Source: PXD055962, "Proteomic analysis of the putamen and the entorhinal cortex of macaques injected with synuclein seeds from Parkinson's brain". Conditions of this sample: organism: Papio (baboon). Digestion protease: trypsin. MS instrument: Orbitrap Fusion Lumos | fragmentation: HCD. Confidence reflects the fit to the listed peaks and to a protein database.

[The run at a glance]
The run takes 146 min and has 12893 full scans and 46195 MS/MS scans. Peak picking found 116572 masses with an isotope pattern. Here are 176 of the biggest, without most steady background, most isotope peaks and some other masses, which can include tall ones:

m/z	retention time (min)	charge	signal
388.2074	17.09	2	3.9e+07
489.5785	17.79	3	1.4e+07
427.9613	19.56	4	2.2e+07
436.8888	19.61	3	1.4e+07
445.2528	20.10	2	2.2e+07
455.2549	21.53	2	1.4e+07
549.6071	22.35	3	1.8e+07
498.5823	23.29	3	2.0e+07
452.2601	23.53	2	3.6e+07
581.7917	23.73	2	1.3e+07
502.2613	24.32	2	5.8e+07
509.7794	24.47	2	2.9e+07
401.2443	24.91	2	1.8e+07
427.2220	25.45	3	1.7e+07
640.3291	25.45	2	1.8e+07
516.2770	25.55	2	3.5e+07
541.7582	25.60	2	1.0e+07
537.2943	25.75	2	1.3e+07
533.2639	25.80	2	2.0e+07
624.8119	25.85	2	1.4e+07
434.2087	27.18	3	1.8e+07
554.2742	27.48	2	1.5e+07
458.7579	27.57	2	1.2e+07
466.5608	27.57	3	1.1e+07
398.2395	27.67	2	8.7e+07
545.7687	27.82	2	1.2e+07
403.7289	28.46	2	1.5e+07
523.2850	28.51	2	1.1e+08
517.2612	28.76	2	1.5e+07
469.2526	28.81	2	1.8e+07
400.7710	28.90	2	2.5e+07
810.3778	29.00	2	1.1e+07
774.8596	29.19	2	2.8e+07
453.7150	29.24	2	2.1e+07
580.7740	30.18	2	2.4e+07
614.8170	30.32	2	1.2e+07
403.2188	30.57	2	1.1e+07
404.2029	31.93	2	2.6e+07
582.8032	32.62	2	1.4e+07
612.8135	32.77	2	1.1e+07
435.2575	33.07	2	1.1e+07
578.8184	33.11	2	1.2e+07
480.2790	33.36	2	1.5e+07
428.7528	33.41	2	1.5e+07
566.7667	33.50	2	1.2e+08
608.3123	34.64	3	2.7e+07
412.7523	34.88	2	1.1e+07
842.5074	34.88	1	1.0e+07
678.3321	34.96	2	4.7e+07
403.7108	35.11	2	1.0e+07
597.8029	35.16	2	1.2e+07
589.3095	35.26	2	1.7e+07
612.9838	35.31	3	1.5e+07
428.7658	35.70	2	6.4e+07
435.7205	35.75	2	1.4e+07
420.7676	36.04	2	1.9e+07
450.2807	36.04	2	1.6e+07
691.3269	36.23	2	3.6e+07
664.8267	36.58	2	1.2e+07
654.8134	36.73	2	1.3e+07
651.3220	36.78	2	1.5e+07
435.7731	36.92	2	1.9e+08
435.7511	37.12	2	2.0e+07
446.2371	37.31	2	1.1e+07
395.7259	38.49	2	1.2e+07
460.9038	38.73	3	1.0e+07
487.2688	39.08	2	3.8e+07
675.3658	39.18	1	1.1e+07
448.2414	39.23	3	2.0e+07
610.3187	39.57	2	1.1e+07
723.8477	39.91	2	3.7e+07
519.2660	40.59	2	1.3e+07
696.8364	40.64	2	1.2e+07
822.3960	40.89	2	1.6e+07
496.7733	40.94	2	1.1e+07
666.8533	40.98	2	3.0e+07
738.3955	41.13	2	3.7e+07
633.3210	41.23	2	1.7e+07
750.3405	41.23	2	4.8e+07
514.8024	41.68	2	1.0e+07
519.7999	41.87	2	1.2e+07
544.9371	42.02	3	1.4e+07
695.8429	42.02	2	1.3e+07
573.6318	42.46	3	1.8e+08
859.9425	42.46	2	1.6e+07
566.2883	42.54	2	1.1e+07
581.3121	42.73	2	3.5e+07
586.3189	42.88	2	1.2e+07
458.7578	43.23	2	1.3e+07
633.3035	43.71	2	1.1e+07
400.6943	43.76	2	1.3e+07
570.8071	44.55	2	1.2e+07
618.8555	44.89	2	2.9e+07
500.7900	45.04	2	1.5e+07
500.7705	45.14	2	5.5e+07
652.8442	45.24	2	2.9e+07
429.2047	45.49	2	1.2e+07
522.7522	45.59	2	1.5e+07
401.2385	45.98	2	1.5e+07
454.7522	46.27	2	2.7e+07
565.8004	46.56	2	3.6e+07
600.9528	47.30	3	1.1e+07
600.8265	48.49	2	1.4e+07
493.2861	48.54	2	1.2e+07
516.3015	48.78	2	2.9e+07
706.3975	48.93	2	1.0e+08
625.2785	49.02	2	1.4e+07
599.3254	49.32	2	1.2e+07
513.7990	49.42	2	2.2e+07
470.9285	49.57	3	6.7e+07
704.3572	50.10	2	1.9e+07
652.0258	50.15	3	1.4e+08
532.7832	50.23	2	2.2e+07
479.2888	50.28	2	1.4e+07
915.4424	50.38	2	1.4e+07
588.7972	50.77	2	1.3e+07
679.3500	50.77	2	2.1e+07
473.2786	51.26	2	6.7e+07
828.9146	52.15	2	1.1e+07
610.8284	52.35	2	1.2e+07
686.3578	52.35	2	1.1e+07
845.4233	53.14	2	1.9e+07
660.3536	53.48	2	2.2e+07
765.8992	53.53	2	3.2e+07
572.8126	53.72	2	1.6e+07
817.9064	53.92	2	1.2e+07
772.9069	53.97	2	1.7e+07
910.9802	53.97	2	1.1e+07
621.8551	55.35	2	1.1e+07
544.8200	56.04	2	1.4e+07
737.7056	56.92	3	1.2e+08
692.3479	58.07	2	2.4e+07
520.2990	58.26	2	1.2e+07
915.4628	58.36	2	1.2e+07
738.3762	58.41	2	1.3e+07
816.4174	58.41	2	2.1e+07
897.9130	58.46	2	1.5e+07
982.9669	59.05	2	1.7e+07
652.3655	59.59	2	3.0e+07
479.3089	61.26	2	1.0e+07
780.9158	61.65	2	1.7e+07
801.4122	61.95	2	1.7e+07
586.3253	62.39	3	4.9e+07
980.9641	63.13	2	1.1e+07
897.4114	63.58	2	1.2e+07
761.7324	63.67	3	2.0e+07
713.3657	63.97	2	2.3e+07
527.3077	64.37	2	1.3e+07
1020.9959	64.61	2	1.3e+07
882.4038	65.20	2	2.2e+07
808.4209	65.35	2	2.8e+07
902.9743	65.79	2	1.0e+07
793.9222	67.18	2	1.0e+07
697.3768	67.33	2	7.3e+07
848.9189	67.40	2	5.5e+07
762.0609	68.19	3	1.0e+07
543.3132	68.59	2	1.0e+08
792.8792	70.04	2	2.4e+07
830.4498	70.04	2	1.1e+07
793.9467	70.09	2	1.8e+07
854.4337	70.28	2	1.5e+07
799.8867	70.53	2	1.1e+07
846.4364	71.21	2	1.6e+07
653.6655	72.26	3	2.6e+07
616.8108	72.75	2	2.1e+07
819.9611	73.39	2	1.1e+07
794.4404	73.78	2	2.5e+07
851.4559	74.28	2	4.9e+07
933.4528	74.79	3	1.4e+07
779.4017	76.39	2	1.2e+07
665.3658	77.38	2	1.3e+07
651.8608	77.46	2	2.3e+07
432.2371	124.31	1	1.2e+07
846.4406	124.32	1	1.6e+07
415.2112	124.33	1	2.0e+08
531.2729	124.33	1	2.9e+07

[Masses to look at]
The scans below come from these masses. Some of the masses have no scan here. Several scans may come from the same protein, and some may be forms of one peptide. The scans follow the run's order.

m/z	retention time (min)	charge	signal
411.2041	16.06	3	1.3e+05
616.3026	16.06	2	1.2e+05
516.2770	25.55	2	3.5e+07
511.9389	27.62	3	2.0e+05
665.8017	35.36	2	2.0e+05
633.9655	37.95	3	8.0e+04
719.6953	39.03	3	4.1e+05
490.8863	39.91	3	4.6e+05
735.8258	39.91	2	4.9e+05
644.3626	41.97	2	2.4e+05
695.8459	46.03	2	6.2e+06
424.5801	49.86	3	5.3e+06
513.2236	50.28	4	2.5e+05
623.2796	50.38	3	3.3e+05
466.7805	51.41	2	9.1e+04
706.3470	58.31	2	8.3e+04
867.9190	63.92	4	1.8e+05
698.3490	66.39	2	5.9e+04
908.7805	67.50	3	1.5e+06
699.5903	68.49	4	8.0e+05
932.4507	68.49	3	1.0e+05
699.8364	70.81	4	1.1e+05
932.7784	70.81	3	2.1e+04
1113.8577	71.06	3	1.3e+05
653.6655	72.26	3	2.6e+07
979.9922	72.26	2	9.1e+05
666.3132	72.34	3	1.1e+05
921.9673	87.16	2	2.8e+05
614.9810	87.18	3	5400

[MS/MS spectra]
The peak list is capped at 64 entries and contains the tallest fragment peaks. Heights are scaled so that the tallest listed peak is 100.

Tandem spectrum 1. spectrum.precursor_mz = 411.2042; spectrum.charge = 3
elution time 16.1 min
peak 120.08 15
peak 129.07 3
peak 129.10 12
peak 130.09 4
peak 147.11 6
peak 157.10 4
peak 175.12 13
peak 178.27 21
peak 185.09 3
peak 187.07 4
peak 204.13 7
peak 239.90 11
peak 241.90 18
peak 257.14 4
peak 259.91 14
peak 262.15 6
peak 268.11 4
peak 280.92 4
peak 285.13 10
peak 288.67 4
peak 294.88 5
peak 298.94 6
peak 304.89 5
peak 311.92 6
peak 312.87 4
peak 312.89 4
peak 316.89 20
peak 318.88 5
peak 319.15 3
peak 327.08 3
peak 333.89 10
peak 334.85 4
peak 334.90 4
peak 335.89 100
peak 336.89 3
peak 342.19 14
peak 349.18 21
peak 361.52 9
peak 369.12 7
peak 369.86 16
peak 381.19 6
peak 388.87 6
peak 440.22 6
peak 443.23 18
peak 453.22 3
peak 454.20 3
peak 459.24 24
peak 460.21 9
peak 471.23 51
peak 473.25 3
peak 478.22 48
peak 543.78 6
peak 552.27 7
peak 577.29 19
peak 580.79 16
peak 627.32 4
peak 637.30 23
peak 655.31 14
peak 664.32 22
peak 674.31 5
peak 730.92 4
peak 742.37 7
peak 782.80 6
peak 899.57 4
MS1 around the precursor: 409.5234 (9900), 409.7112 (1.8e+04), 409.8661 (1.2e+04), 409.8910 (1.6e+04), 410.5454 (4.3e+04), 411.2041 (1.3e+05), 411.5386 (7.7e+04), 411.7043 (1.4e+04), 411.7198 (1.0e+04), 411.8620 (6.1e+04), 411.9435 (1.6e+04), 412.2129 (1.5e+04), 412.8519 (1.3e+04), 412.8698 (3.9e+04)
Marked peaks: {"y_1": 175.12, "y_2": 262.15, "y_3": 349.18, "y_4": 478.22, "y_5": 577.29, "y_6": 664.32, "y_7^2": 381.19, "b_4": 342.19, "b_5": 471.23, "b_7": 655.31, "y_4-H2O": 460.21, "b_5-H2O": 453.22, "b_5-NH3": 454.20, "b_7-H2O": 637.30, "b_7-H2O^2": 319.15, "a_5": 443.23, "a_7": 627.32}
First choice: RAGGEPSVESSR 99%
Source protein: Dihydropyrimidinase-related protein 2 (DPYSL2, A0A096NZ33, Papio anubis)

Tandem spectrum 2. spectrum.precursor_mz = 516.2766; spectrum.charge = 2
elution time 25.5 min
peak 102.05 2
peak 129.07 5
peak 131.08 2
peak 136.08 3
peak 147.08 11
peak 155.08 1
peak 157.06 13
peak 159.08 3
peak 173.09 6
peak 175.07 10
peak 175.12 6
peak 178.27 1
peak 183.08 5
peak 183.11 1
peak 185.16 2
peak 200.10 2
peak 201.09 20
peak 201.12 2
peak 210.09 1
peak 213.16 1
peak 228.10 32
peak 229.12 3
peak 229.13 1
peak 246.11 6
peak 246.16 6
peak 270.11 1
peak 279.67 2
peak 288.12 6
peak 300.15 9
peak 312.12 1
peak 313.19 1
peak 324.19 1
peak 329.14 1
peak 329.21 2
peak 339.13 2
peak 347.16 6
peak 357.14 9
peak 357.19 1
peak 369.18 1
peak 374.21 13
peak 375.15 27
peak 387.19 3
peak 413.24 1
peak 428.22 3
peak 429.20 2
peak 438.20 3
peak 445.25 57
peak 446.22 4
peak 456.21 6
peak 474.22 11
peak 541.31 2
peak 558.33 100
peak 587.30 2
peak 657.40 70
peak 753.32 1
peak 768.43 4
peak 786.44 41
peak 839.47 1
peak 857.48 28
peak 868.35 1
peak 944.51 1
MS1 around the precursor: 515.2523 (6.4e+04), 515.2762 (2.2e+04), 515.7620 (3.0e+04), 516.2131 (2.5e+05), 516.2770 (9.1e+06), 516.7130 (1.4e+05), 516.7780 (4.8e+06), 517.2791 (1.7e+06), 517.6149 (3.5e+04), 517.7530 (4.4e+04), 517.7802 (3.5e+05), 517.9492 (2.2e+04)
Marked peaks: {"y_1": 175.12, "y_2": 246.16, "y_3": 374.21, "y_4": 445.25, "y_5": 558.33, "y_5^2": 279.67, "y_6": 657.40, "y_6^2": 329.21, "y_7": 786.44, "y_8": 857.48, "y_9": 944.51, "b_2": 175.07, "b_3": 246.11, "b_4": 375.15, "b_5": 474.22, "b_6": 587.30, "y_2-NH3": 229.13, "y_3-NH3": 357.19, "y_4-NH3": 428.22, "y_5-NH3": 541.31, "y_7-H2O": 768.43, "y_8-H2O": 839.47, "b_2-H2O": 157.06, "b_3-H2O": 228.10, "b_4-H2O": 357.14, "b_5-H2O": 456.21, "a_2": 147.08, "a_4": 347.16, "a_5": 446.22, "int(SA-CO)": 131.08, "int(SA)": 159.08, "int(AE-CO)": 173.09, "int(AE-H2O)": 183.08, "int(VI-CO)": 185.16, "int(AQ)": 200.10, "int(AE)": 201.09, "int(EV-CO)": 201.12, "int(VI)": 213.16, "int(EV)": 229.12, "int(SAE-H2O)": 270.11, "int(SAE)": 288.12, "int(AEV)": 300.15, "int(IAQ)": 313.19, "int(SAEV)": 387.19, "int(AEVI)": 413.24, "imm E": 102.05}
First choice: SSAEVIAQAR 99%
Source protein: Dihydropyrimidinase-related protein 2 (DPYSL2, A0A096NZ33, Papio anubis)

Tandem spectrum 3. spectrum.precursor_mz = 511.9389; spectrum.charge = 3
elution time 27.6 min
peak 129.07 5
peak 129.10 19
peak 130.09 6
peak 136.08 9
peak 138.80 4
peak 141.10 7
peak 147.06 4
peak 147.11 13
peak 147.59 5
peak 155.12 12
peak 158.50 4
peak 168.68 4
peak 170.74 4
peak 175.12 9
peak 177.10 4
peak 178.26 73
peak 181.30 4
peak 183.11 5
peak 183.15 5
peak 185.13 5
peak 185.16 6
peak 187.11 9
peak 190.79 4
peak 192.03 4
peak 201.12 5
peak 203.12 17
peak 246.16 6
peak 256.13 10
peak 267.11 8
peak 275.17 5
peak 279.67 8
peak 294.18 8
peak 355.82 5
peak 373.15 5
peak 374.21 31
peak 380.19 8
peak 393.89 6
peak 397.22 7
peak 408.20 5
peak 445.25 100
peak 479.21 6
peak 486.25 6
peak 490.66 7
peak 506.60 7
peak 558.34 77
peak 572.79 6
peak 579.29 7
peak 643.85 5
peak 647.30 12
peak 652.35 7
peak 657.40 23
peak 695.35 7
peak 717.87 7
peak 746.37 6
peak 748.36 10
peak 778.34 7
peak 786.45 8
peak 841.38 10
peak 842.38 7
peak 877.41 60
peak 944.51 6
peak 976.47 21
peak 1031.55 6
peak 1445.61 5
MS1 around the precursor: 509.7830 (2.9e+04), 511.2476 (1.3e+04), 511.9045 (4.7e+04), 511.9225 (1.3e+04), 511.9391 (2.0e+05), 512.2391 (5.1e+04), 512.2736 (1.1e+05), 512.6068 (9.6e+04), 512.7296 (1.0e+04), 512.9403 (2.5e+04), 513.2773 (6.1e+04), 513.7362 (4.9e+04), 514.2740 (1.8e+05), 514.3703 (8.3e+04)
Relative to scan 2, this peptide measures about 502.26 Da heavier. The peaks in common include scan 2's y_2, y_3, y_4, y_5, y_5^2, y_6, y_7 and y_9. Shifted by that mass: scan 2's b_3 to 748.36 (b_7 here), b_4 to 877.41 (b_8 here), b_5 to 976.47 (b_9 here).
Marked peaks: {"y_1": 175.12, "y_2": 246.16, "y_3": 374.21, "y_4": 445.25, "y_5": 558.34, "y_5^2": 279.67, "y_6": 657.40, "y_7": 786.45, "y_9": 944.51, "y_10": 1031.55, "y_12^2": 652.35, "y_13^2": 717.87, "b_7": 748.36, "b_8": 877.41, "b_9": 976.47, "a_2": 203.12, "int(IA)": 185.13}
First choice: VMSK(+57.02)SSAEVIAQAR 70%
Source protein: Dihydropyrimidinase-related protein 2 (DPYSL2, A0A096NZ33, Papio anubis), if the peptide is right

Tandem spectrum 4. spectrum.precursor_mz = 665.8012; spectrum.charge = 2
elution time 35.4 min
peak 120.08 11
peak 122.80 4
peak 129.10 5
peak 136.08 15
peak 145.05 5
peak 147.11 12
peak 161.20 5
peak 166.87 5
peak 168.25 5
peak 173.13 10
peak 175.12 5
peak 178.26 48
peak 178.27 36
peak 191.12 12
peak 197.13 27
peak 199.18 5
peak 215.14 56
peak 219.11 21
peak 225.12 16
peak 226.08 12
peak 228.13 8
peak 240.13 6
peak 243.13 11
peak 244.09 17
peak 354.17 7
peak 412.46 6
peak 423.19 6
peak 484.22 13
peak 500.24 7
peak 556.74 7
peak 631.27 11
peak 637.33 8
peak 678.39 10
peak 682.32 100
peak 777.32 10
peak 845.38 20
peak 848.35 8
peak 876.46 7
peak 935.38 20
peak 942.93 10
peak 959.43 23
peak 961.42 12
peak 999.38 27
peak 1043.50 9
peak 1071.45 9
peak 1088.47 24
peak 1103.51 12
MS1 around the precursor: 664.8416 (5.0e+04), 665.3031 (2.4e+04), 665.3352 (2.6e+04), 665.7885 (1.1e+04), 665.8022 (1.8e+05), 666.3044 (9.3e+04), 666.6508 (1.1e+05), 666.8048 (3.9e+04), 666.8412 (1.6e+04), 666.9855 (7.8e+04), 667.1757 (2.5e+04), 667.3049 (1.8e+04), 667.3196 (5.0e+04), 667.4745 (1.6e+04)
Marked peaks: {"y_1": 147.11, "y_3": 484.22, "y_5": 682.32, "y_6": 845.38, "y_7": 959.43, "y_8": 1088.47, "b_2": 243.13, "y_1-H2O": 129.10, "y_8-NH3": 1071.45, "b_2-H2O": 225.12, "b_3-H2O": 354.17, "b_5-H2O": 631.27, "a_2": 215.14, "int(EN-H2O)": 226.08, "int(EN)": 244.09, "imm Y": 136.08}
First choice: EIENYPTC(+71.04)YK 75%
Source protein: Gamma-soluble NSF attachment protein (NAPG, A0A2I3M579, Papio anubis), if the peptide is right

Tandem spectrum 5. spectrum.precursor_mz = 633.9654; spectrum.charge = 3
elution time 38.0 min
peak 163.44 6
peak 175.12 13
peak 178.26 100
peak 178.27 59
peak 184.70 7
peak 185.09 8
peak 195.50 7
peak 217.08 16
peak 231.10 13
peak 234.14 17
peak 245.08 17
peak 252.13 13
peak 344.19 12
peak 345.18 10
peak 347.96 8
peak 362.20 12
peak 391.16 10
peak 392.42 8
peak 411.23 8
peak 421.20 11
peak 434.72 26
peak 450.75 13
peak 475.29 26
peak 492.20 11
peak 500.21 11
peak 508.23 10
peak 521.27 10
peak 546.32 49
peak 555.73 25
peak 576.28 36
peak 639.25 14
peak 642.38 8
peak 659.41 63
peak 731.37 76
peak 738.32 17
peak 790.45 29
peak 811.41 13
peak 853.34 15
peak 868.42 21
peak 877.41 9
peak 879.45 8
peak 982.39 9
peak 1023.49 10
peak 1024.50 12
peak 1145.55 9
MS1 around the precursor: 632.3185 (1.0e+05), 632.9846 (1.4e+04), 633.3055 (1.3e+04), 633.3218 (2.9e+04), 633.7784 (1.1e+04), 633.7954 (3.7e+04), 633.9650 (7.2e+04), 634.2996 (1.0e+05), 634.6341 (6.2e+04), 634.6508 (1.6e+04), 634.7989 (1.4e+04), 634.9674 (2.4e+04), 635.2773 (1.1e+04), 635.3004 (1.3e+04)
Marked peaks: {"y_2": 234.14, "y_3": 362.20, "y_4": 475.29, "y_5": 546.32, "y_6": 659.41, "y_7": 790.45, "b_5": 639.25, "b_6": 738.32, "b_7": 853.34, "b_8": 982.39, "b_9^2": 555.73, "y_3-H2O": 344.19, "y_3-NH3": 345.18, "y_6-NH3": 642.38, "y_8-H2O^2": 450.75, "y_10-NH3": 1145.55, "y_15-NH3^2": 868.42, "int(DE-CO)": 217.08, "int(DE)": 245.08}
First choice: M(+15.99)SM(+15.99)KEVDEQMLAIQSK 99%
Source protein: a variant or close relative of Tubulin beta chain (TUBB4B, A0A2I3LVF9, Papio anubis)

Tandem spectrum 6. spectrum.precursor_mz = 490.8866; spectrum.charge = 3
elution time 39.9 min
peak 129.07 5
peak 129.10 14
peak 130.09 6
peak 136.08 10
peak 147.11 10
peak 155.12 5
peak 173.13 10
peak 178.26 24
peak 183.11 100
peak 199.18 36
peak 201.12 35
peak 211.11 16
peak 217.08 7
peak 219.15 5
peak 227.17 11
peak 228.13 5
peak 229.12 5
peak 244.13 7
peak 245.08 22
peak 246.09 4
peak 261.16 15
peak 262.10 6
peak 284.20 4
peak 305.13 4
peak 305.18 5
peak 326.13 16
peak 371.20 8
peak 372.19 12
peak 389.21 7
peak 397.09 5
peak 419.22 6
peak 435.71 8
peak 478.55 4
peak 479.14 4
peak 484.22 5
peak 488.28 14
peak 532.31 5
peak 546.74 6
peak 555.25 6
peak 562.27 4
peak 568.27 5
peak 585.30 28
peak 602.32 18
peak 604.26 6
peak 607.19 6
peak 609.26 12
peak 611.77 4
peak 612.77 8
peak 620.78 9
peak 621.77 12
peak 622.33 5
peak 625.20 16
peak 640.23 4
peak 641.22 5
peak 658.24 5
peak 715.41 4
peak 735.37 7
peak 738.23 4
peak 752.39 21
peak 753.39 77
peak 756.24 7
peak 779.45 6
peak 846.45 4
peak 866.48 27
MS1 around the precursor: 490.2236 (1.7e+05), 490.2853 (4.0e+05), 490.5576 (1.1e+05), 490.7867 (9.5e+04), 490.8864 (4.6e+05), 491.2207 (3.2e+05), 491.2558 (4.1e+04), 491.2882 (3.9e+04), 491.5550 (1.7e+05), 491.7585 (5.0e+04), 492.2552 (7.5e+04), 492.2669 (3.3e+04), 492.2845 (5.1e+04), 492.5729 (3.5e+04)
Marked peaks: {"y_1": 147.11, "y_2": 261.16, "y_3": 389.21, "y_4": 488.28, "y_5": 602.32, "y_6": 715.41, "y_7": 846.45, "y_10^2": 621.77, "b_2": 229.12, "b_5": 625.20, "b_6": 756.24, "y_1-H2O": 129.10, "y_1-NH3": 130.09, "y_2-NH3": 244.13, "y_3-H2O": 371.20, "y_3-NH3": 372.19, "y_5-NH3": 585.30, "y_9-H2O^2": 555.25, "y_10-H2O^2": 612.77, "b_2-H2O": 211.11, "b_3-H2O": 326.13, "b_4-H2O": 479.14, "b_5-H2O": 607.19, "b_6-H2O": 738.23, "a_2": 201.12, "int(DE(+23.96)Q)": 397.09}
First choice: EVDEQMLNVQNK with an aluminium ion in place of three protons (+23.958 Da); the site is not settled 90%
Source protein: Tubulin beta chain (TUBB4B, A0A2I3LVF9, Papio anubis)

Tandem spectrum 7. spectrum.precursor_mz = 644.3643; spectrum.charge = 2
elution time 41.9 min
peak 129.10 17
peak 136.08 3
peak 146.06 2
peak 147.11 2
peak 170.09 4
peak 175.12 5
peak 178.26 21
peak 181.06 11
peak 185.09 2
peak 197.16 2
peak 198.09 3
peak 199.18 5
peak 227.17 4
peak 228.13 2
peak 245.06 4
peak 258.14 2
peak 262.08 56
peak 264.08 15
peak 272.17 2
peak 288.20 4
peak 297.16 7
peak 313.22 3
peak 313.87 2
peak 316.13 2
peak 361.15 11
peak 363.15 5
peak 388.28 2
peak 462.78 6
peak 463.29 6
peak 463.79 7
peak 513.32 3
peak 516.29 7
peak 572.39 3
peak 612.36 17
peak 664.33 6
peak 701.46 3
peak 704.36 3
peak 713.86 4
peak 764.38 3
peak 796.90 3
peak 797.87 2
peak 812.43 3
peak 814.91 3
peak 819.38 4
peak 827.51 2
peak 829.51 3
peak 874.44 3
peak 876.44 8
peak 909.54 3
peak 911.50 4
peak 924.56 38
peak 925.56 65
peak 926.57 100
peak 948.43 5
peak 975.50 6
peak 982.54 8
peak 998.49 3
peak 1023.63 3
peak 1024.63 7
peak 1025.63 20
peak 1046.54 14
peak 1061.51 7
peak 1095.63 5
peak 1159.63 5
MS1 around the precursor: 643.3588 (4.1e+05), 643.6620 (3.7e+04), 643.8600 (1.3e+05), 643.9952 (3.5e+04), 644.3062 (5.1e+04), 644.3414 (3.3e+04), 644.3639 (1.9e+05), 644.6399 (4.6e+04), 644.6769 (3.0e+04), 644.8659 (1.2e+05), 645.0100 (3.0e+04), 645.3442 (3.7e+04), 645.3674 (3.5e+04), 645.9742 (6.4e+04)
Marked peaks: {"y_1": 175.12, "y_2": 272.17, "y_4": 516.29, "y_7": 876.44, "y_8": 975.50, "y_9": 1046.54, "y_10": 1159.63, "b_3": 313.22, "y_7-CH4SO": 812.43, "y_8-CH4SO": 911.50, "y_9-CH4SO": 982.54, "y_10-CH4SO": 1095.63, "prec-CH4SO^2": 612.36}
First choice: KLAVNM(+15.99)VPFPR 90%
Source protein: Tubulin beta chain (TUBB4B, A0A2I3LVF9, Papio anubis)
Another precursor seems to contribute: ILIEDSDQNLK [z=2] - y_1 147.11, b_2 227.17, y_6 704.36, y_7 819.38, y_8 948.43, y_9 1061.51

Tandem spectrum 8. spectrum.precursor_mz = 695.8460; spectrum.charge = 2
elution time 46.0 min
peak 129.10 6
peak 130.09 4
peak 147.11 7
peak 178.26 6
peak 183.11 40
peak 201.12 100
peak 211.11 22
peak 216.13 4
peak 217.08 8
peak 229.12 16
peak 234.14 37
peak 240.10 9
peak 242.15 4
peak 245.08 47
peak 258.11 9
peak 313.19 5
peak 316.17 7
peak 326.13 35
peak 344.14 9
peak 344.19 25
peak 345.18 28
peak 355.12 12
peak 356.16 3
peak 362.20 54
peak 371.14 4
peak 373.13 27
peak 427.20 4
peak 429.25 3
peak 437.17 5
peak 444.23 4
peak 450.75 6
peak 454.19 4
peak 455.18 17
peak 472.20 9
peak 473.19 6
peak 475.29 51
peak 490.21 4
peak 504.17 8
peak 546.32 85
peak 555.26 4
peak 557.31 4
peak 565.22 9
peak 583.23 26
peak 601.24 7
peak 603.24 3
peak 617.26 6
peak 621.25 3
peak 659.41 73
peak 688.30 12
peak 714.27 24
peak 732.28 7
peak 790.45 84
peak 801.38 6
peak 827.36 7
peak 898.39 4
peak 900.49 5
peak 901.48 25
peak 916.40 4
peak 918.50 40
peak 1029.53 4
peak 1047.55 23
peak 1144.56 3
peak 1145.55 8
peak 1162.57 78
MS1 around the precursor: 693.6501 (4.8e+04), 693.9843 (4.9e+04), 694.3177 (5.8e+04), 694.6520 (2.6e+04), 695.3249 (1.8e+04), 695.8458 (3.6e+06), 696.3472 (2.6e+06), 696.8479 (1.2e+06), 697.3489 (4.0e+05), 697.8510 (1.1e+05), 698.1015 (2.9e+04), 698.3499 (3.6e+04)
Relative to scan 5, this peptide measures about 509.20 Da lighter. Recurring here: scan 5's y_2, y_3, y_4, y_5, y_6 and y_7. Shifted by that mass: that scan's b_6 to 229.12 (b_2 here), b_7 to 344.14 (b_3 here), b_8 to 473.19 (b_4 here).
Marked peaks: {"y_1": 147.11, "y_2": 234.14, "y_3": 362.20, "y_4": 475.29, "y_5": 546.32, "y_6": 659.41, "y_7": 790.45, "y_8": 918.50, "y_9": 1047.55, "y_10": 1162.57, "b_2": 229.12, "b_3": 344.14, "b_4": 473.19, "b_5": 601.24, "b_6": 732.28, "b_8": 916.40, "y_1-H2O": 129.10, "y_1-NH3": 130.09, "y_2-H2O": 216.13, "y_3-H2O": 344.19, "y_3-NH3": 345.18, "y_8-H2O": 900.49, "y_8-NH3": 901.48, "y_8-H2O^2": 450.75, "y_9-H2O": 1029.53, "y_10-H2O": 1144.56, "y_10-NH3": 1145.55, "b_2-H2O": 211.11, "b_3-H2O": 326.13, "b_4-H2O": 455.18, "b_5-H2O": 583.23, "b_6-H2O": 714.27, "b_7-H2O": 827.36, "b_8-H2O": 898.39, "a_2": 201.12, "int(DE-CO)": 217.08, "int(EQ-H2O)": 240.10, "int(IQ)": 242.15, "int(DE)": 245.08, "int(EQ)": 258.11, "int(AIQ)": 313.19, "int(MLA)": 316.17, "int(DEQ-H2O)": 355.12, "int(DEQ)": 373.13, "int(MLAI)": 429.25, "int(QMLA)": 444.23, "int(VDEQ)": 472.20, "int(DEQM)": 504.17}
First choice: EVDEQMLAIQSK 99%
Source protein: a variant or close relative of Tubulin beta chain (TUBB4B, A0A2I3LVF9, Papio anubis)

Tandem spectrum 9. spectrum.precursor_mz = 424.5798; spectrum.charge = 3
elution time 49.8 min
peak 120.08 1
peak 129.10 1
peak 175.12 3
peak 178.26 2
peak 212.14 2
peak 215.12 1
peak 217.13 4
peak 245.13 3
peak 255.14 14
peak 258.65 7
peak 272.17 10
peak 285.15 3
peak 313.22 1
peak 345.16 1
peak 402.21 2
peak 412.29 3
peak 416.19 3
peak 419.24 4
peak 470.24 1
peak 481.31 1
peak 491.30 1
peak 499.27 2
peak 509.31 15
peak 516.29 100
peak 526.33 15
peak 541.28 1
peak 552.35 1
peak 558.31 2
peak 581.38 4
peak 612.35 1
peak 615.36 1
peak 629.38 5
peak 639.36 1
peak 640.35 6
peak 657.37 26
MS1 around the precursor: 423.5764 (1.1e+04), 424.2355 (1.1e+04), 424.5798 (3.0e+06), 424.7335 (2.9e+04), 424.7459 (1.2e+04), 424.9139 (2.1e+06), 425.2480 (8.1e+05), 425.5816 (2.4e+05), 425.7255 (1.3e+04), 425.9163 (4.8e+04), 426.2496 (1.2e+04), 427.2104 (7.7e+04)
Against scan 7, the neutral mass is about 16.00 Da lighter. Recurring here: scan 7's b_3, y_1, y_2 and y_4.
Marked peaks: {"y_1": 175.12, "y_2": 272.17, "y_3": 419.24, "y_4": 516.29, "y_4^2": 258.65, "y_5": 615.36, "b_3": 313.22, "b_4": 412.29, "b_5": 526.33, "b_6": 657.37, "y_2-NH3": 255.14, "y_3-NH3": 402.21, "y_4-NH3": 499.27, "b_5-NH3": 509.31, "b_6-H2O": 639.36, "b_6-NH3": 640.35, "a_6": 629.38, "int(PF-CO)": 217.13, "int(PF)": 245.13, "int(AVN)": 285.15, "int(VNM)": 345.16, "int(AVNM)": 416.19, "imm F": 120.08}
First choice: KLAVNMVPFPR 99%
Source protein: Tubulin beta chain (TUBB4B, A0A2I3LVF9, Papio anubis)

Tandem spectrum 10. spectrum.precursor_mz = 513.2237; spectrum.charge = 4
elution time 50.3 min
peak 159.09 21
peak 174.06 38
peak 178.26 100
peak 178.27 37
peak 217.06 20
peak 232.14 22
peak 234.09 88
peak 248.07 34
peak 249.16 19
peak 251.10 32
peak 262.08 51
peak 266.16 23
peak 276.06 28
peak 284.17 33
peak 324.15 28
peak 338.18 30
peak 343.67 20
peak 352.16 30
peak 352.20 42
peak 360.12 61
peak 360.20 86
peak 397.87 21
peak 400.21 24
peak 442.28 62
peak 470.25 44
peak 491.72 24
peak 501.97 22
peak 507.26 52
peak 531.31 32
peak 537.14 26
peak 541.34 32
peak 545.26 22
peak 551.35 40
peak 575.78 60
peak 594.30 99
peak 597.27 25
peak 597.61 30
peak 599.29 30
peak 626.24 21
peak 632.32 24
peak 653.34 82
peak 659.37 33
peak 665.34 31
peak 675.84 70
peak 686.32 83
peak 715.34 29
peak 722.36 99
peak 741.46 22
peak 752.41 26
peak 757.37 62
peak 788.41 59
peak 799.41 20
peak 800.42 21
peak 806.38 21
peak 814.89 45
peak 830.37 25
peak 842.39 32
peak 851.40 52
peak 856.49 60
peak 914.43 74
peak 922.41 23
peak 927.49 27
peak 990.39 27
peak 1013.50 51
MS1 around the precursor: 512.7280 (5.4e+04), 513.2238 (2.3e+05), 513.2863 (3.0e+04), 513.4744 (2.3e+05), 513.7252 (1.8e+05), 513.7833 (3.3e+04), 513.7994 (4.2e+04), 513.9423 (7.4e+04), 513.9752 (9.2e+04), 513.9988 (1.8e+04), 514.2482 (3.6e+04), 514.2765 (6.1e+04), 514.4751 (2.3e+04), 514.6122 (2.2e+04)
Marked peaks: {"y_2": 284.17, "y_3": 470.25, "y_4": 599.29, "y_5": 686.32, "y_5^2": 343.67, "y_6": 799.41, "y_6^2": 400.21, "y_7": 914.43, "y_8": 1013.50, "y_9^2": 575.78, "y_10^2": 632.32, "y_11^2": 675.84, "y_12^2": 757.37, "y_13^2": 814.89, "b_2": 262.08, "b_4": 537.14, "b_10^2": 626.24, "y_2-H2O": 266.16, "a_2": 234.09, "int(SLH)": 338.18, "int(HVD)": 352.16, "imm W": 159.09}
First choice: SC(+71.04)C(+57.02)DYSLHVDISEWHK 75%
Source protein: Dihydropyrimidinase-related protein 2 (DPYSL2, A0A096NZ33, Papio anubis), if the peptide is right

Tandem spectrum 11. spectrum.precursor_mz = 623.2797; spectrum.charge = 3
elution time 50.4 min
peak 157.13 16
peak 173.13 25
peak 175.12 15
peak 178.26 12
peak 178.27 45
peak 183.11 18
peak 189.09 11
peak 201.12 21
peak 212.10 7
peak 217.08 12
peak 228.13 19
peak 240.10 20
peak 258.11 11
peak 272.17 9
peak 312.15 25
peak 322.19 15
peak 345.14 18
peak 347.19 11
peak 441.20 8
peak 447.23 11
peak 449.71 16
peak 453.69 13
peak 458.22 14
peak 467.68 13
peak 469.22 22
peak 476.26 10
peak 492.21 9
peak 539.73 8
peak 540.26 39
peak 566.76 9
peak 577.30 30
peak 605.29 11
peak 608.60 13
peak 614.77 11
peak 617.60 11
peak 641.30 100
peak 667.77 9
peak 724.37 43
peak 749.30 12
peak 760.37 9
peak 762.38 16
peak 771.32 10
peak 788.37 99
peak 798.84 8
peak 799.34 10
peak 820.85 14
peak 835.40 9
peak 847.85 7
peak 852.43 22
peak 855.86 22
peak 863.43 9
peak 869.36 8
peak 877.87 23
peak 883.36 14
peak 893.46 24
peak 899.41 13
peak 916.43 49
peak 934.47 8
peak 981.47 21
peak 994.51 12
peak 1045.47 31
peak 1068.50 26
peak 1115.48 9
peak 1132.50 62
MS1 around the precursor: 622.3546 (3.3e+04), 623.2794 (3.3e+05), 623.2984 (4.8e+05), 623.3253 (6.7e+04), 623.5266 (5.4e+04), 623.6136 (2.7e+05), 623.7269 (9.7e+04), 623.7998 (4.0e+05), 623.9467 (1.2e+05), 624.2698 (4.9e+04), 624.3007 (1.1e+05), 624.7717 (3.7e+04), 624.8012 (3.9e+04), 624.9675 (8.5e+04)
Marked peaks: {"y_1": 175.12, "y_2": 272.17, "y_7": 762.38, "y_8": 863.43, "y_9": 934.47, "y_13^2": 771.32, "y_14^2": 820.85, "y_15^2": 877.87, "b_2": 228.13, "y_15-NH3^2": 869.36, "prec-NH3^3": 617.60}
First choice: INVYYNEATGGNYVPR + a calcium ion in place of two protons (+37.947 Da) (site open) 40%
Source protein: a variant or close relative of Tubulin beta chain (TUBB4B, A0A2I3LVF9, Papio anubis), if the peptide is right

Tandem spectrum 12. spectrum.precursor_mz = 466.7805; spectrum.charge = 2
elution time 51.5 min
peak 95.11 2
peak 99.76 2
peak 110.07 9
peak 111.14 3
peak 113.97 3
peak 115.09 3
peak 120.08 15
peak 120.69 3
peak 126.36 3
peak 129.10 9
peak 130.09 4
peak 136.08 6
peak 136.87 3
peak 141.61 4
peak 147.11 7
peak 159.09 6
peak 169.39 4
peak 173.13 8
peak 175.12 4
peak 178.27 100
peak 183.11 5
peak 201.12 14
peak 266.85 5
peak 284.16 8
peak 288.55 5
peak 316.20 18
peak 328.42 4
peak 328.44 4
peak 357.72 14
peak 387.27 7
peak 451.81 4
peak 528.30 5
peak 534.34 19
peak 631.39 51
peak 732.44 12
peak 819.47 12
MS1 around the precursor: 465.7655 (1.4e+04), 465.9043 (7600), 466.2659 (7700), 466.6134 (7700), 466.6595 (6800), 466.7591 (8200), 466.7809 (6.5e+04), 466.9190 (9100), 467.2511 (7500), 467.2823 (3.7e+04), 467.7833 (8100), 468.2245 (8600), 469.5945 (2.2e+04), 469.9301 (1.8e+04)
Marked peaks: {"y_1": 175.12, "y_3": 387.27, "y_4": 534.34, "y_5": 631.39, "y_5^2": 316.20, "y_6": 732.44, "y_7": 819.47, "b_2": 201.12, "y_6-H2O^2": 357.72, "b_2-H2O": 183.11, "b_3-H2O": 284.16, "a_2": 173.13, "imm F": 120.08}
First choice: LSTPFVIR 99%
Source protein: Guanylate cyclase soluble subunit alpha-2 (GUCY1A2, A0A8I5NCL4, Papio anubis)

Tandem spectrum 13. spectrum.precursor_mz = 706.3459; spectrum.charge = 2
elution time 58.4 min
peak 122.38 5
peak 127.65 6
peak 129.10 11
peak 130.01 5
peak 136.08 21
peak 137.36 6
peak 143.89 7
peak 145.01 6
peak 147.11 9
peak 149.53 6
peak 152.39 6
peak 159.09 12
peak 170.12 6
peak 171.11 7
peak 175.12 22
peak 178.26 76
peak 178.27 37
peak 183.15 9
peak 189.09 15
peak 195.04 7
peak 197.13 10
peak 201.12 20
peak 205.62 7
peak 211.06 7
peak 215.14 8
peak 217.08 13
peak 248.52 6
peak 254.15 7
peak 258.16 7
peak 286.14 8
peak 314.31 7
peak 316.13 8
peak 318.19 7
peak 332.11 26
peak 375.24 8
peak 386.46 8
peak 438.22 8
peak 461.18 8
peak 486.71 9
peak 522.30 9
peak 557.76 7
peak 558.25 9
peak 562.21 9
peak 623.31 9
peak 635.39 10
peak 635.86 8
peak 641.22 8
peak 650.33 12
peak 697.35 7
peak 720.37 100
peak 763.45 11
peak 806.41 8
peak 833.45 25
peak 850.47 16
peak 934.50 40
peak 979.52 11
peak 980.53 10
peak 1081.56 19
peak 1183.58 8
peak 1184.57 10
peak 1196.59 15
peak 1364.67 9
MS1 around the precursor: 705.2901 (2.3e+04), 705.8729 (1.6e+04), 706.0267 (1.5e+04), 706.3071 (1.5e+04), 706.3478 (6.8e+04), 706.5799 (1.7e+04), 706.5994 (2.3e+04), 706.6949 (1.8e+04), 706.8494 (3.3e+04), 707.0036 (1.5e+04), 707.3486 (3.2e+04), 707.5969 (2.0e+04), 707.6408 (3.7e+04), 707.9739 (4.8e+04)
Marked peaks: {"y_1": 175.12, "y_3": 375.24, "y_4": 522.30, "y_5": 635.39, "y_6": 763.45, "y_7": 850.47, "y_8": 979.52, "y_10": 1183.58, "b_3": 286.14, "b_5": 562.21, "y_7-NH3": 833.45, "a_2": 201.12, "prec-H2O^2": 697.35}
First choice: DLGM(+15.99)ESQIFISR 99%
Source protein: Rab GDP dissociation inhibitor (GDI2, A0A2I3MLM6, Papio anubis)
Another precursor seems to contribute: SEDFTLPAYVDR [z=2] - b_2 217.08, b_3 332.11, y_5 623.31, y_6 720.37, y_8 934.50, y_9 1081.56, y_10 1196.59

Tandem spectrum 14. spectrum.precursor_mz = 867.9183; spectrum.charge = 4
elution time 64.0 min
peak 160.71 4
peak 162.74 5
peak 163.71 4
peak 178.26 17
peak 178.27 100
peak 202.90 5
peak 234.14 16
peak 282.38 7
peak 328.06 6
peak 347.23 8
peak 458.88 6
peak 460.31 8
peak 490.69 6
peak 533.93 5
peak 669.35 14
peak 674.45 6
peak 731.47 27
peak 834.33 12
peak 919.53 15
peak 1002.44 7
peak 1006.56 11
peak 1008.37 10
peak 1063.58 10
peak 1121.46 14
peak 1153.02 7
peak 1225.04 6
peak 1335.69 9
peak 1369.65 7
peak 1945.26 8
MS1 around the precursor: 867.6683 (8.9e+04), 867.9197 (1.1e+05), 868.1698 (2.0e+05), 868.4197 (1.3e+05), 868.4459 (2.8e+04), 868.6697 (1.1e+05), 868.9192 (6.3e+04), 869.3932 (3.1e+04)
Marked peaks: {"y_2": 234.14, "y_3": 347.23, "y_4": 460.31, "y_6": 674.45, "y_7": 731.47, "y_9": 919.53, "y_10": 1006.56, "y_11": 1063.58, "y_15": 1335.69}
First choice: KEAESC(+57.02)DWLQ(+0.98)GFQLTHSLGGGTGSGMGTLLLSK via the M+2 peak 40%; alternatively KEAESC(+57.02)DWLQGFQ(+0.98)LTHSLGGGTGSGMGTLLLSK via the M+2 peak 40%; alternatively KEAESC(+57.02)DWLQGFQLTHSLGGGTGSGMGTLLLSK via the M+3 peak 10%
Source protein: a variant or close relative of Tubulin beta chain (TUBB4B, A0A2I3LVF9, Papio anubis)

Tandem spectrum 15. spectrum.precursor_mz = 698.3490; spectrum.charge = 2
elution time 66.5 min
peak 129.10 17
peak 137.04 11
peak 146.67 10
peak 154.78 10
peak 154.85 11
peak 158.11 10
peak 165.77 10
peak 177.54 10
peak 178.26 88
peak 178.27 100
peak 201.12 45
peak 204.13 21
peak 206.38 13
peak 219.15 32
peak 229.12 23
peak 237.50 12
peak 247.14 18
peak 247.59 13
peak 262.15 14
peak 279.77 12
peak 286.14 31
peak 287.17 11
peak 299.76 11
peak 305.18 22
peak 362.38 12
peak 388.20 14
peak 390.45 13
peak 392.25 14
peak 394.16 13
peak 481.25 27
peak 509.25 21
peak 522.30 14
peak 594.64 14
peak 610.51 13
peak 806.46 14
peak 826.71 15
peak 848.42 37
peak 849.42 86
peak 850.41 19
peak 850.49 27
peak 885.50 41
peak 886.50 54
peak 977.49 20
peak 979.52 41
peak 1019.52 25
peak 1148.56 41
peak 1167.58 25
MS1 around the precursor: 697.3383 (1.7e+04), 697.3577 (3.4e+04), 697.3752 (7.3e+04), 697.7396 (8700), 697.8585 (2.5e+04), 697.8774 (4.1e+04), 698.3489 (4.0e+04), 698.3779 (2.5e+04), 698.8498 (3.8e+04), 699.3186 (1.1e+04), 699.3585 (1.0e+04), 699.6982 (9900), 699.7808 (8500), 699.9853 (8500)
Against scan 13, this peptide measures about 15.99 Da lighter. Shared peaks include that scan's b_3, y_4, y_7 and y_8. Shifted by that mass: scan 13's y_10 to 1167.58.
Marked peaks: {"y_2": 262.15, "y_4": 522.30, "y_7": 850.49, "y_8": 979.52, "y_10": 1167.58, "b_2": 229.12, "b_3": 286.14, "y_8-H2O^2": 481.25, "a_2": 201.12}
First choice: DLGMESQIFISR 99%
Source protein: Rab GDP dissociation inhibitor (GDI2, A0A2I3MLM6, Papio anubis)

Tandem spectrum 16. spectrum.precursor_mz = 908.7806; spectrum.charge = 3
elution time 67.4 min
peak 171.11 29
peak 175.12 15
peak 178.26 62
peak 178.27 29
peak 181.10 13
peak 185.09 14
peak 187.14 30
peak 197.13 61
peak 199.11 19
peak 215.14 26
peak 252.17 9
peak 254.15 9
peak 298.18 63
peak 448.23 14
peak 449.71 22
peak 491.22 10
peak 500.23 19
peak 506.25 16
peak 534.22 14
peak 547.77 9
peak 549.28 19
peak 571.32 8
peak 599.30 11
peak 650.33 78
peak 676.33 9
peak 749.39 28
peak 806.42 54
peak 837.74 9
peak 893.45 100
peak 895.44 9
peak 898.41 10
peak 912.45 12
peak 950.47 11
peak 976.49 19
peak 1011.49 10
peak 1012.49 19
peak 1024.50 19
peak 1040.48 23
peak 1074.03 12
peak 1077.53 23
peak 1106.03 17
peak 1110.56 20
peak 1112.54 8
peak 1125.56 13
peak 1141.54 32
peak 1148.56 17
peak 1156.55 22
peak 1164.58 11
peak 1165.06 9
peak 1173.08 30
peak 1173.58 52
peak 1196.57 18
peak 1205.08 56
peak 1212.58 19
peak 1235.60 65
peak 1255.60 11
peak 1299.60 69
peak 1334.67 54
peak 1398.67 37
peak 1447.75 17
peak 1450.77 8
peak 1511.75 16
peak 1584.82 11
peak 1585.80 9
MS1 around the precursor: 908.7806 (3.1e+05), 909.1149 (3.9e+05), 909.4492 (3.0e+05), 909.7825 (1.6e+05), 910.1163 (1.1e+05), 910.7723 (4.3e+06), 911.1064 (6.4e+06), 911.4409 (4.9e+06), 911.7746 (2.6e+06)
Marked peaks: {"y_1": 175.12, "y_3": 448.23, "y_4": 549.28, "y_5": 650.33, "y_6": 749.39, "y_7": 806.42, "y_8": 893.45, "y_9": 1040.48, "y_10": 1141.54, "y_12": 1299.60, "y_13": 1398.67, "y_14": 1511.75, "y_19^2": 1024.50, "y_20^2": 1106.03, "y_21^2": 1156.55, "y_22^2": 1205.08, "y_23^2": 1255.60, "b_2": 215.14, "y_9-CH4SO": 976.49, "y_10-CH4SO": 1077.53, "y_11-CH4SO": 1148.56, "y_12-CH4SO": 1235.60, "y_13-CH4SO": 1334.67, "y_14-CH4SO": 1447.75, "y_15-CH4SO": 1584.82, "y_20-CH4SO^2": 1074.03, "y_22-CH4SO^2": 1173.08, "b_2-H2O": 197.13, "b_3-H2O": 298.18, "a_2": 187.14, "int(TP-CO)": 171.11, "int(TP-H2O)": 181.10, "int(TP)": 199.11, "int(PTYGD)": 534.22, "y_22-CH4SO^2 13C": 1173.58}
First choice: LTTPTYGDLNHLVSATM(+15.99)SGVTTC(+57.02)LR 99%
Source protein: Tubulin beta chain (TUBB4B, A0A2I3LVF9, Papio anubis)

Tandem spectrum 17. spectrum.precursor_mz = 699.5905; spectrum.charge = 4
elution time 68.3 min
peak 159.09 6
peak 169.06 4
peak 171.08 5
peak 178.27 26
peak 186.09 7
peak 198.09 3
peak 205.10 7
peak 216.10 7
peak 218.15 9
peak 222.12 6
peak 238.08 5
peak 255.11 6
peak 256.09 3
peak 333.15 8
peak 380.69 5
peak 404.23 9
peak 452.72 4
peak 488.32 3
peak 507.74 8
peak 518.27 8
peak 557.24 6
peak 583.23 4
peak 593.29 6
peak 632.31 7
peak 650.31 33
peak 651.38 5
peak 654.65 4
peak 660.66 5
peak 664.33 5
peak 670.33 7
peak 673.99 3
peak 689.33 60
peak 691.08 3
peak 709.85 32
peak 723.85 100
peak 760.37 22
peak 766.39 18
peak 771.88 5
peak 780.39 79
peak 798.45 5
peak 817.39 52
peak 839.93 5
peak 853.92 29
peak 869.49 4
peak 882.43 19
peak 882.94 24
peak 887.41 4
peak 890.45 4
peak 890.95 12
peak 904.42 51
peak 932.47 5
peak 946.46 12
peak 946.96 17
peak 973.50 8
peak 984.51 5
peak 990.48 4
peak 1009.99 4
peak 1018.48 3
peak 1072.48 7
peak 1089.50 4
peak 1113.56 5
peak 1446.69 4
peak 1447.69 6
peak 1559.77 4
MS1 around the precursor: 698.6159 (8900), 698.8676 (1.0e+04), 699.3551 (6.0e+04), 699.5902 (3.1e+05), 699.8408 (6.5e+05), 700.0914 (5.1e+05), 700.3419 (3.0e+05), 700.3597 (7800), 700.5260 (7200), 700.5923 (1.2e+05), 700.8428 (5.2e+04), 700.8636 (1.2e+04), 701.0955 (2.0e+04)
Marked peaks: {"y_2": 218.15, "y_3": 404.23, "y_4": 518.27, "y_5": 632.31, "y_6": 689.33, "y_7": 760.37, "y_7^2": 380.69, "y_9": 904.42, "y_9^2": 452.72, "y_11": 1089.50, "b_3": 216.10, "b_6": 557.24, "b_7": 670.33, "b_8": 817.39, "b_9": 973.50, "b_11^2": 593.29, "b_12^2": 650.31, "b_13": 1446.69, "b_13^2": 723.85, "b_14": 1559.77, "b_14^2": 780.39, "b_15^2": 853.92, "b_16^2": 882.43, "b_17^2": 946.46, "b_19^2": 1018.48, "y_9-NH3": 887.41, "y_10-H2O^2": 507.74, "y_11-NH3": 1072.48, "b_3-H2O": 198.09, "b_14-NH3^2": 771.88, "int(GQ)": 186.09, "int(FG)": 205.10, "int(FGQ)": 333.15, "imm W": 159.09, "b_16^2 13C": 882.94, "b_17^2 13C": 946.96, "b_13 13C": 1447.69}
First choice: SGAFGHLFRPDNFIFGQSGAGNNWAK 99%
Source protein: a variant or close relative of Tubulin beta chain (TUBB4B, A0A2I3LVF9, Papio anubis)

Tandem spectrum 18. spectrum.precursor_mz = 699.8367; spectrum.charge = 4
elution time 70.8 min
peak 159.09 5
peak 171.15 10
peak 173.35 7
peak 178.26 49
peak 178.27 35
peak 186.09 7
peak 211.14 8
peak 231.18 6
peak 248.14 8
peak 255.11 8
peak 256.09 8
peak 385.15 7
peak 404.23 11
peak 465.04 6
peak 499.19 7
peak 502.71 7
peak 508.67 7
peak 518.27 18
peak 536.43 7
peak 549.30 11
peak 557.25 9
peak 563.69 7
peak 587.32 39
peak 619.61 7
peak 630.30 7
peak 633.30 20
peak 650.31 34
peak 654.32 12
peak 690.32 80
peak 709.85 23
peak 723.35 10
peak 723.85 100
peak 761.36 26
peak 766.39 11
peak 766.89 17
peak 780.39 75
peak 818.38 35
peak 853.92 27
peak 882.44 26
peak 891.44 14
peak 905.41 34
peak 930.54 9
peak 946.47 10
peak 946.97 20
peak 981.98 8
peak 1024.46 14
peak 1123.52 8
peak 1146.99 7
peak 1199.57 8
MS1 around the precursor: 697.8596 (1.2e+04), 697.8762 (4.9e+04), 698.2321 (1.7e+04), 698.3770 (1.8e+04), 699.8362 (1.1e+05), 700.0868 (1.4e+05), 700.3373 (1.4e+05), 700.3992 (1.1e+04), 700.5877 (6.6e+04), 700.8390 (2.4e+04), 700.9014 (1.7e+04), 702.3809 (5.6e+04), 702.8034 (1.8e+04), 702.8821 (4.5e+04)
Compared with scan 17, this peptide measures about 0.98 Da heavier. Shared peaks include scan 17's b_12^2, b_13^2, b_14^2, b_15^2, b_16^2, b_17^2, y_3 and y_4. Moved by the same mass: scan 17's y_5 to 633.30, y_6 to 690.32, y_7 to 761.36, y_9 to 905.41.
Marked peaks: {"y_3": 404.23, "y_4": 518.27, "y_5": 633.30, "y_6": 690.32, "y_7": 761.36, "y_8": 818.38, "y_9": 905.41, "b_6": 557.25, "b_12^2": 650.31, "b_13^2": 723.85, "b_14^2": 780.39, "b_15^2": 853.92, "b_16^2": 882.44, "b_17^2": 946.47, "int(GQ)": 186.09, "imm W": 159.09, "b_17^2 13C": 946.97}
First choice: SGAFGHLFRPDNFIFGQSGAGN(+0.98)NWAK 90%; alternatively SGAFGHLFRPDNFIFGQSGAGNN(+0.98)WAK 10%
Source protein: a variant or close relative of Tubulin beta chain (TUBB4B, A0A2I3LVF9, Papio anubis)

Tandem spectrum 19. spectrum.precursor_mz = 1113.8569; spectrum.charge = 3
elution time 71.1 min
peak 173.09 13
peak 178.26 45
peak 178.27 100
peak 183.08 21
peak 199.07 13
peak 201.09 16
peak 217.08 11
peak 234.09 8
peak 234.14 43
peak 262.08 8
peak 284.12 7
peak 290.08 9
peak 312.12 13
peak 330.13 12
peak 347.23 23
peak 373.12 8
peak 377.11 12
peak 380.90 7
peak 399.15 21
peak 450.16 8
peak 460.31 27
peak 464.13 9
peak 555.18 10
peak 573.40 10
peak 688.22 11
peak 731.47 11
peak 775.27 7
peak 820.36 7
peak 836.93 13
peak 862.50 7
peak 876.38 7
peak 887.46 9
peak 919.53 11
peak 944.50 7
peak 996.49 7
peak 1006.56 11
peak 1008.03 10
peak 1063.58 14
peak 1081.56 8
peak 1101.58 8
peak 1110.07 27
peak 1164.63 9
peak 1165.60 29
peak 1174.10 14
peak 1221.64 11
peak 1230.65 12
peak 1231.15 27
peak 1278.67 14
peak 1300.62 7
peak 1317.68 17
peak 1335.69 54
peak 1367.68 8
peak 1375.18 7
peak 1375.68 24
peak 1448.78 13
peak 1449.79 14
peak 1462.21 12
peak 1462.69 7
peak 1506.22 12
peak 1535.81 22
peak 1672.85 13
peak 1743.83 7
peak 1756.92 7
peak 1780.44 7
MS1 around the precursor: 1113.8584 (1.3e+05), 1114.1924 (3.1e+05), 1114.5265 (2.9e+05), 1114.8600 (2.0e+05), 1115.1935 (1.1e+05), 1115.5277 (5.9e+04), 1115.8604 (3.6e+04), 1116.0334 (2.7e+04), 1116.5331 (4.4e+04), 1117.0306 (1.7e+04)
Marked peaks: {"y_2": 234.14, "y_3": 347.23, "y_4": 460.31, "y_5": 573.40, "y_7": 731.47, "y_8": 862.50, "y_9": 919.53, "y_10": 1006.56, "y_11": 1063.58, "y_12": 1164.63, "y_13": 1221.64, "y_14": 1278.67, "y_15": 1335.69, "y_16": 1448.78, "y_17": 1535.81, "y_18": 1672.85, "y_18^2": 836.93, "y_19^2": 887.46, "y_21^2": 1008.03, "y_22^2": 1081.56, "y_23^2": 1110.07, "y_24^2": 1174.10, "y_25^2": 1230.65, "b_2": 201.09, "b_3": 330.13, "y_15-H2O": 1317.68, "y_24-NH3^2": 1165.60, "b_2-H2O": 183.08, "b_3-H2O": 312.12, "b_4-H2O": 399.15, "a_2": 173.09, "int(ES-H2O)": 199.07, "int(ES)": 217.08, "int(ESC(+57.02))": 377.11, "y_25^2 13C": 1231.15, "y_16 13C": 1449.79}
First choice: EAESC(+57.02)DWLQGFQLTHSLGGGTGSGMGTLLLSK via the M+2 peak 55%; alternatively EAESC(+57.02)DWLQ(+0.98)GFQLTHSLGGGTGSGMGTLLLSK via the M+1 peak 35%
Source protein: a variant or close relative of Tubulin beta chain (TUBB4B, A0A2I3LVF9, Papio anubis)

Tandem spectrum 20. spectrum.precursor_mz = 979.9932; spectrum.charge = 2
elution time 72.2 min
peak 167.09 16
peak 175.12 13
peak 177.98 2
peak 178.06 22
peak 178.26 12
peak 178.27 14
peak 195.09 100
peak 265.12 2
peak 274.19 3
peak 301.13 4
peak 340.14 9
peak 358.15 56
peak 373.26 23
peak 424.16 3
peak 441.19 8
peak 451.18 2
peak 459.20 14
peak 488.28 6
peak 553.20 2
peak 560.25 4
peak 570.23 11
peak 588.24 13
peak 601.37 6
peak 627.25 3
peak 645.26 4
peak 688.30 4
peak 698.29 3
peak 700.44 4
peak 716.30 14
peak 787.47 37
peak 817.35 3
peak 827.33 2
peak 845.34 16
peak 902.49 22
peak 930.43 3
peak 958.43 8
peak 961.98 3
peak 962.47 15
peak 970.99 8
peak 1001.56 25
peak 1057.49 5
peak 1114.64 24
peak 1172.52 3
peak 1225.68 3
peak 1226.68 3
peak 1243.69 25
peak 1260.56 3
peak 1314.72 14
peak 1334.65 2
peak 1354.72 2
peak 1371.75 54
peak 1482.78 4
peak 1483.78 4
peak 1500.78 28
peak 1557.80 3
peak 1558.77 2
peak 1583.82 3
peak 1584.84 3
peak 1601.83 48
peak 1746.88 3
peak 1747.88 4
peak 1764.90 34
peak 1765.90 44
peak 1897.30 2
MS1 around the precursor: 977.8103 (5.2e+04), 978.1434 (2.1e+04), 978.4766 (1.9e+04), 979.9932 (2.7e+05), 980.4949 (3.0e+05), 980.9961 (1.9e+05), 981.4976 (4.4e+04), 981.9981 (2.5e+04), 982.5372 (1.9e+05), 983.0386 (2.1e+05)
Marked peaks: {"y_1": 175.12, "y_2": 274.19, "y_3": 373.26, "y_4": 488.28, "y_5": 601.37, "y_6": 700.44, "y_7": 787.47, "y_8": 902.49, "y_9": 1001.56, "y_10": 1114.64, "y_11": 1243.69, "y_12": 1314.72, "y_13": 1371.75, "y_14": 1500.78, "y_15": 1601.83, "y_16": 1764.90, "b_2": 195.09, "b_3": 358.15, "b_4": 459.20, "b_5": 588.24, "b_6": 645.26, "b_7": 716.30, "b_8": 845.34, "b_9": 958.43, "b_10": 1057.49, "b_11": 1172.52, "y_11-H2O": 1225.68, "y_13-NH3": 1354.72, "y_14-H2O": 1482.78, "y_15-H2O": 1583.82, "y_16-H2O": 1746.88, "y_16-NH3": 1747.88, "b_3-H2O": 340.14, "b_4-H2O": 441.19, "b_5-H2O": 570.23, "b_6-H2O": 627.25, "b_7-H2O": 698.29, "b_8-H2O": 827.33, "a_2": 167.09, "a_5": 560.25, "a_7": 688.30, "a_8": 817.35, "a_9": 930.43, "prec-H2O^2": 970.99, "int(YT)": 265.12, "int(HY)": 301.13, "int(YTEG)": 451.18, "y_11-H2O 13C": 1226.68, "y_14-H2O 13C": 1483.78, "y_16 13C": 1765.90}
First choice: GHYTEGAELVDSVLDVVR 99%
Source protein: Tubulin beta chain (TUBB4B, A0A2I3LVF9, Papio anubis)

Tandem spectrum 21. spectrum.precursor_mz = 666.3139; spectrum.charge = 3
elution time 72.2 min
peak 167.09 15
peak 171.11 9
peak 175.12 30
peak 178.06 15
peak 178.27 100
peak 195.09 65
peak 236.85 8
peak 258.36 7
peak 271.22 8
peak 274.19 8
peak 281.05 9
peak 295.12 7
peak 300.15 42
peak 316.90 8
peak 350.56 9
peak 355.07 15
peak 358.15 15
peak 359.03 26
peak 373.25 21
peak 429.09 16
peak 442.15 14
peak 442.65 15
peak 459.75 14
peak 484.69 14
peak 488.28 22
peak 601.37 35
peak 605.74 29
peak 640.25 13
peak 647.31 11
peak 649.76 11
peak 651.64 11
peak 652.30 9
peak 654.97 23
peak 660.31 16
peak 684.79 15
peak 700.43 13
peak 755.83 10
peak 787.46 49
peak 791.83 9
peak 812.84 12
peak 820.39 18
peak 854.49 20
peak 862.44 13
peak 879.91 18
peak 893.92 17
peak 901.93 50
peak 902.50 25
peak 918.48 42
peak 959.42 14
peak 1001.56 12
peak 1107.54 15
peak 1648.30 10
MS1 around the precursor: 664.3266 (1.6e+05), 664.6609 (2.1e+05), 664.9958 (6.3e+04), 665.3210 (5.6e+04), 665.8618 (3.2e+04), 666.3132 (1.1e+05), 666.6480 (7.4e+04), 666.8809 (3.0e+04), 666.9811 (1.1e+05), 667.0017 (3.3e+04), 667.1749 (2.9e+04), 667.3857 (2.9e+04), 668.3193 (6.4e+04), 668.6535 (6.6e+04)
Compared with scan 20, this peptide measures about 37.95 Da heavier. The peaks in common include scan 20's y_2, y_3, y_4, y_5, y_6, y_7, y_8 and y_9.
Marked peaks: {"y_1": 175.12, "y_2": 274.19, "y_3": 373.25, "y_4": 488.28, "y_5": 601.37, "y_6": 700.43, "y_7": 787.46, "y_8": 902.50, "y_9": 1001.56, "y_15^2": 820.39, "y_16^2": 901.93, "y_17^3": 647.31, "b_2": 195.09, "b_3": 358.15, "b_8^2": 442.15, "b_11^2": 605.74, "b_15^2": 812.84, "b_12-H2O^2": 640.25, "a_2": 167.09, "prec-H2O^3": 660.31, "b_8^2 13C": 442.65}
First choice: GHYTEGAELVDSVLDVVR with a calcium ion in place of two protons (+37.947 Da); the site is not settled 90%
Source protein: Tubulin beta chain (TUBB4B, A0A2I3LVF9, Papio anubis)

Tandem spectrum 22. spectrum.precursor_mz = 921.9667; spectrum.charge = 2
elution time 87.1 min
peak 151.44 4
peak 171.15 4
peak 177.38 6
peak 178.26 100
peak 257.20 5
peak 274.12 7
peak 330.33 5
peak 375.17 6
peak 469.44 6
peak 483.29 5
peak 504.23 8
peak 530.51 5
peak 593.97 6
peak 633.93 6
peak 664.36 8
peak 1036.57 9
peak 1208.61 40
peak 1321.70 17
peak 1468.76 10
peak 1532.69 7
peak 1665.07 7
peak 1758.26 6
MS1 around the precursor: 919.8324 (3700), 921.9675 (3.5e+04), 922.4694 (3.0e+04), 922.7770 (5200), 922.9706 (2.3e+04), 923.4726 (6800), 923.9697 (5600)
Marked peaks: {"y_5": 664.36, "y_9": 1036.57, "y_11": 1208.61, "y_12": 1321.70, "y_13": 1468.76, "b_3": 274.12, "b_4": 375.17, "b_5-H2O": 504.23}
First choice: MAATFIGN(+0.98)STAIQELFK 85%
Source protein: a variant or close relative of Tubulin beta chain (TUBB4B, A0A2I3LVF9, Papio anubis)

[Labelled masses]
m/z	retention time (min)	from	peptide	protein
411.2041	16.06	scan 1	RAGGEPSVESSR	DPYSL2
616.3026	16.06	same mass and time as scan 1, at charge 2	RAGGEPSVESSR	DPYSL2
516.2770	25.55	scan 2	SSAEVIAQAR	DPYSL2
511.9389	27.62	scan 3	VMSK(+57.02)SSAEVIAQAR (uncertain)	DPYSL2, if the peptide is right
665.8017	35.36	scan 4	EIENYPTC(+71.04)YK (uncertain)	NAPG, if the peptide is right
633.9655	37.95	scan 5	M(+15.99)SM(+15.99)KEVDEQMLAIQSK	a variant or close relative of TUBB4B
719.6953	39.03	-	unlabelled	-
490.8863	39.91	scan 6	EVDEQMLNVQNK with an aluminium ion in place of three protons (+23.958 Da); the site is not settled	TUBB4B
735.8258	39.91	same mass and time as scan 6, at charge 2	EVDEQMLNVQNK with an aluminium ion in place of three protons (+23.958 Da) (unlocalised)	TUBB4B
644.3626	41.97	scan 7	KLAVNM(+15.99)VPFPR	TUBB4B
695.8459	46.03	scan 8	EVDEQMLAIQSK	a variant or close relative of TUBB4B
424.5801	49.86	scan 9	KLAVNMVPFPR	TUBB4B
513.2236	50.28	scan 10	SC(+71.04)C(+57.02)DYSLHVDISEWHK (uncertain)	DPYSL2, if the peptide is right
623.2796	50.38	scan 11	INVYYNEATGGNYVPR plus a calcium ion in place of two protons (+37.947 Da), site not determined (only a guess)	a variant or close relative of TUBB4B, if the peptide is right
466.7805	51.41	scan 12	LSTPFVIR	GUCY1A2
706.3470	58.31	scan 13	DLGM(+15.99)ESQIFISR	GDI2
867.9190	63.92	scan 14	KEAESC(+57.02)DWLQ(+0.98)GFQLTHSLGGGTGSGMGTLLLSK via the M+2 peak (uncertain)	a variant or close relative of TUBB4B
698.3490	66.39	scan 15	DLGMESQIFISR	GDI2
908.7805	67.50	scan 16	LTTPTYGDLNHLVSATM(+15.99)SGVTTC(+57.02)LR	TUBB4B
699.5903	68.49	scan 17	SGAFGHLFRPDNFIFGQSGAGNNWAK	a variant or close relative of TUBB4B
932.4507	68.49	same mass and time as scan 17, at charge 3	SGAFGHLFRPDNFIFGQSGAGNNWAK	a variant or close relative of TUBB4B
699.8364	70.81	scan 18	SGAFGHLFRPDNFIFGQSGAGN(+0.98)NWAK (site uncertain)	a variant or close relative of TUBB4B
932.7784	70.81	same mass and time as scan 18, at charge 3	SGAFGHLFRPDNFIFGQSGAGN(+0.98)NWAK (site uncertain)	a variant or close relative of TUBB4B
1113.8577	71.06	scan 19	EAESC(+57.02)DWLQGFQLTHSLGGGTGSGMGTLLLSK via the M+2 peak (uncertain)	a variant or close relative of TUBB4B
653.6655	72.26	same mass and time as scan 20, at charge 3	GHYTEGAELVDSVLDVVR	TUBB4B
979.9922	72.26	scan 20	GHYTEGAELVDSVLDVVR	TUBB4B
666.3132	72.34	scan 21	GHYTEGAELVDSVLDVVR and a calcium ion in place of two protons (+37.947 Da), position not fixed by the fragments	TUBB4B
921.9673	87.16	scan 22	MAATFIGN(+0.98)STAIQELFK	a variant or close relative of TUBB4B
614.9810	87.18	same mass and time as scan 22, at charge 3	MAATFIGN(+0.98)STAIQELFK	a variant or close relative of TUBB4B

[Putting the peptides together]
- Scans 1 and 2: 2 peptides of Dihydropyrimidinase-related protein 2 (DPYSL2, A0A096NZ33, Papio anubis). These scans cover residues 88-99 and 364-373 of its 677 residues. Scans 3 and 10 may belong here too.
- Scans 5, 6, 7, 8, 9, 14, 16, 17, 18, 19, 20, 21 and 22: 10 peptides of Tubulin beta chain (TUBB4B, A0A2I3LVF9, Papio anubis) or of its close relatives. Scan 11 may belong here too.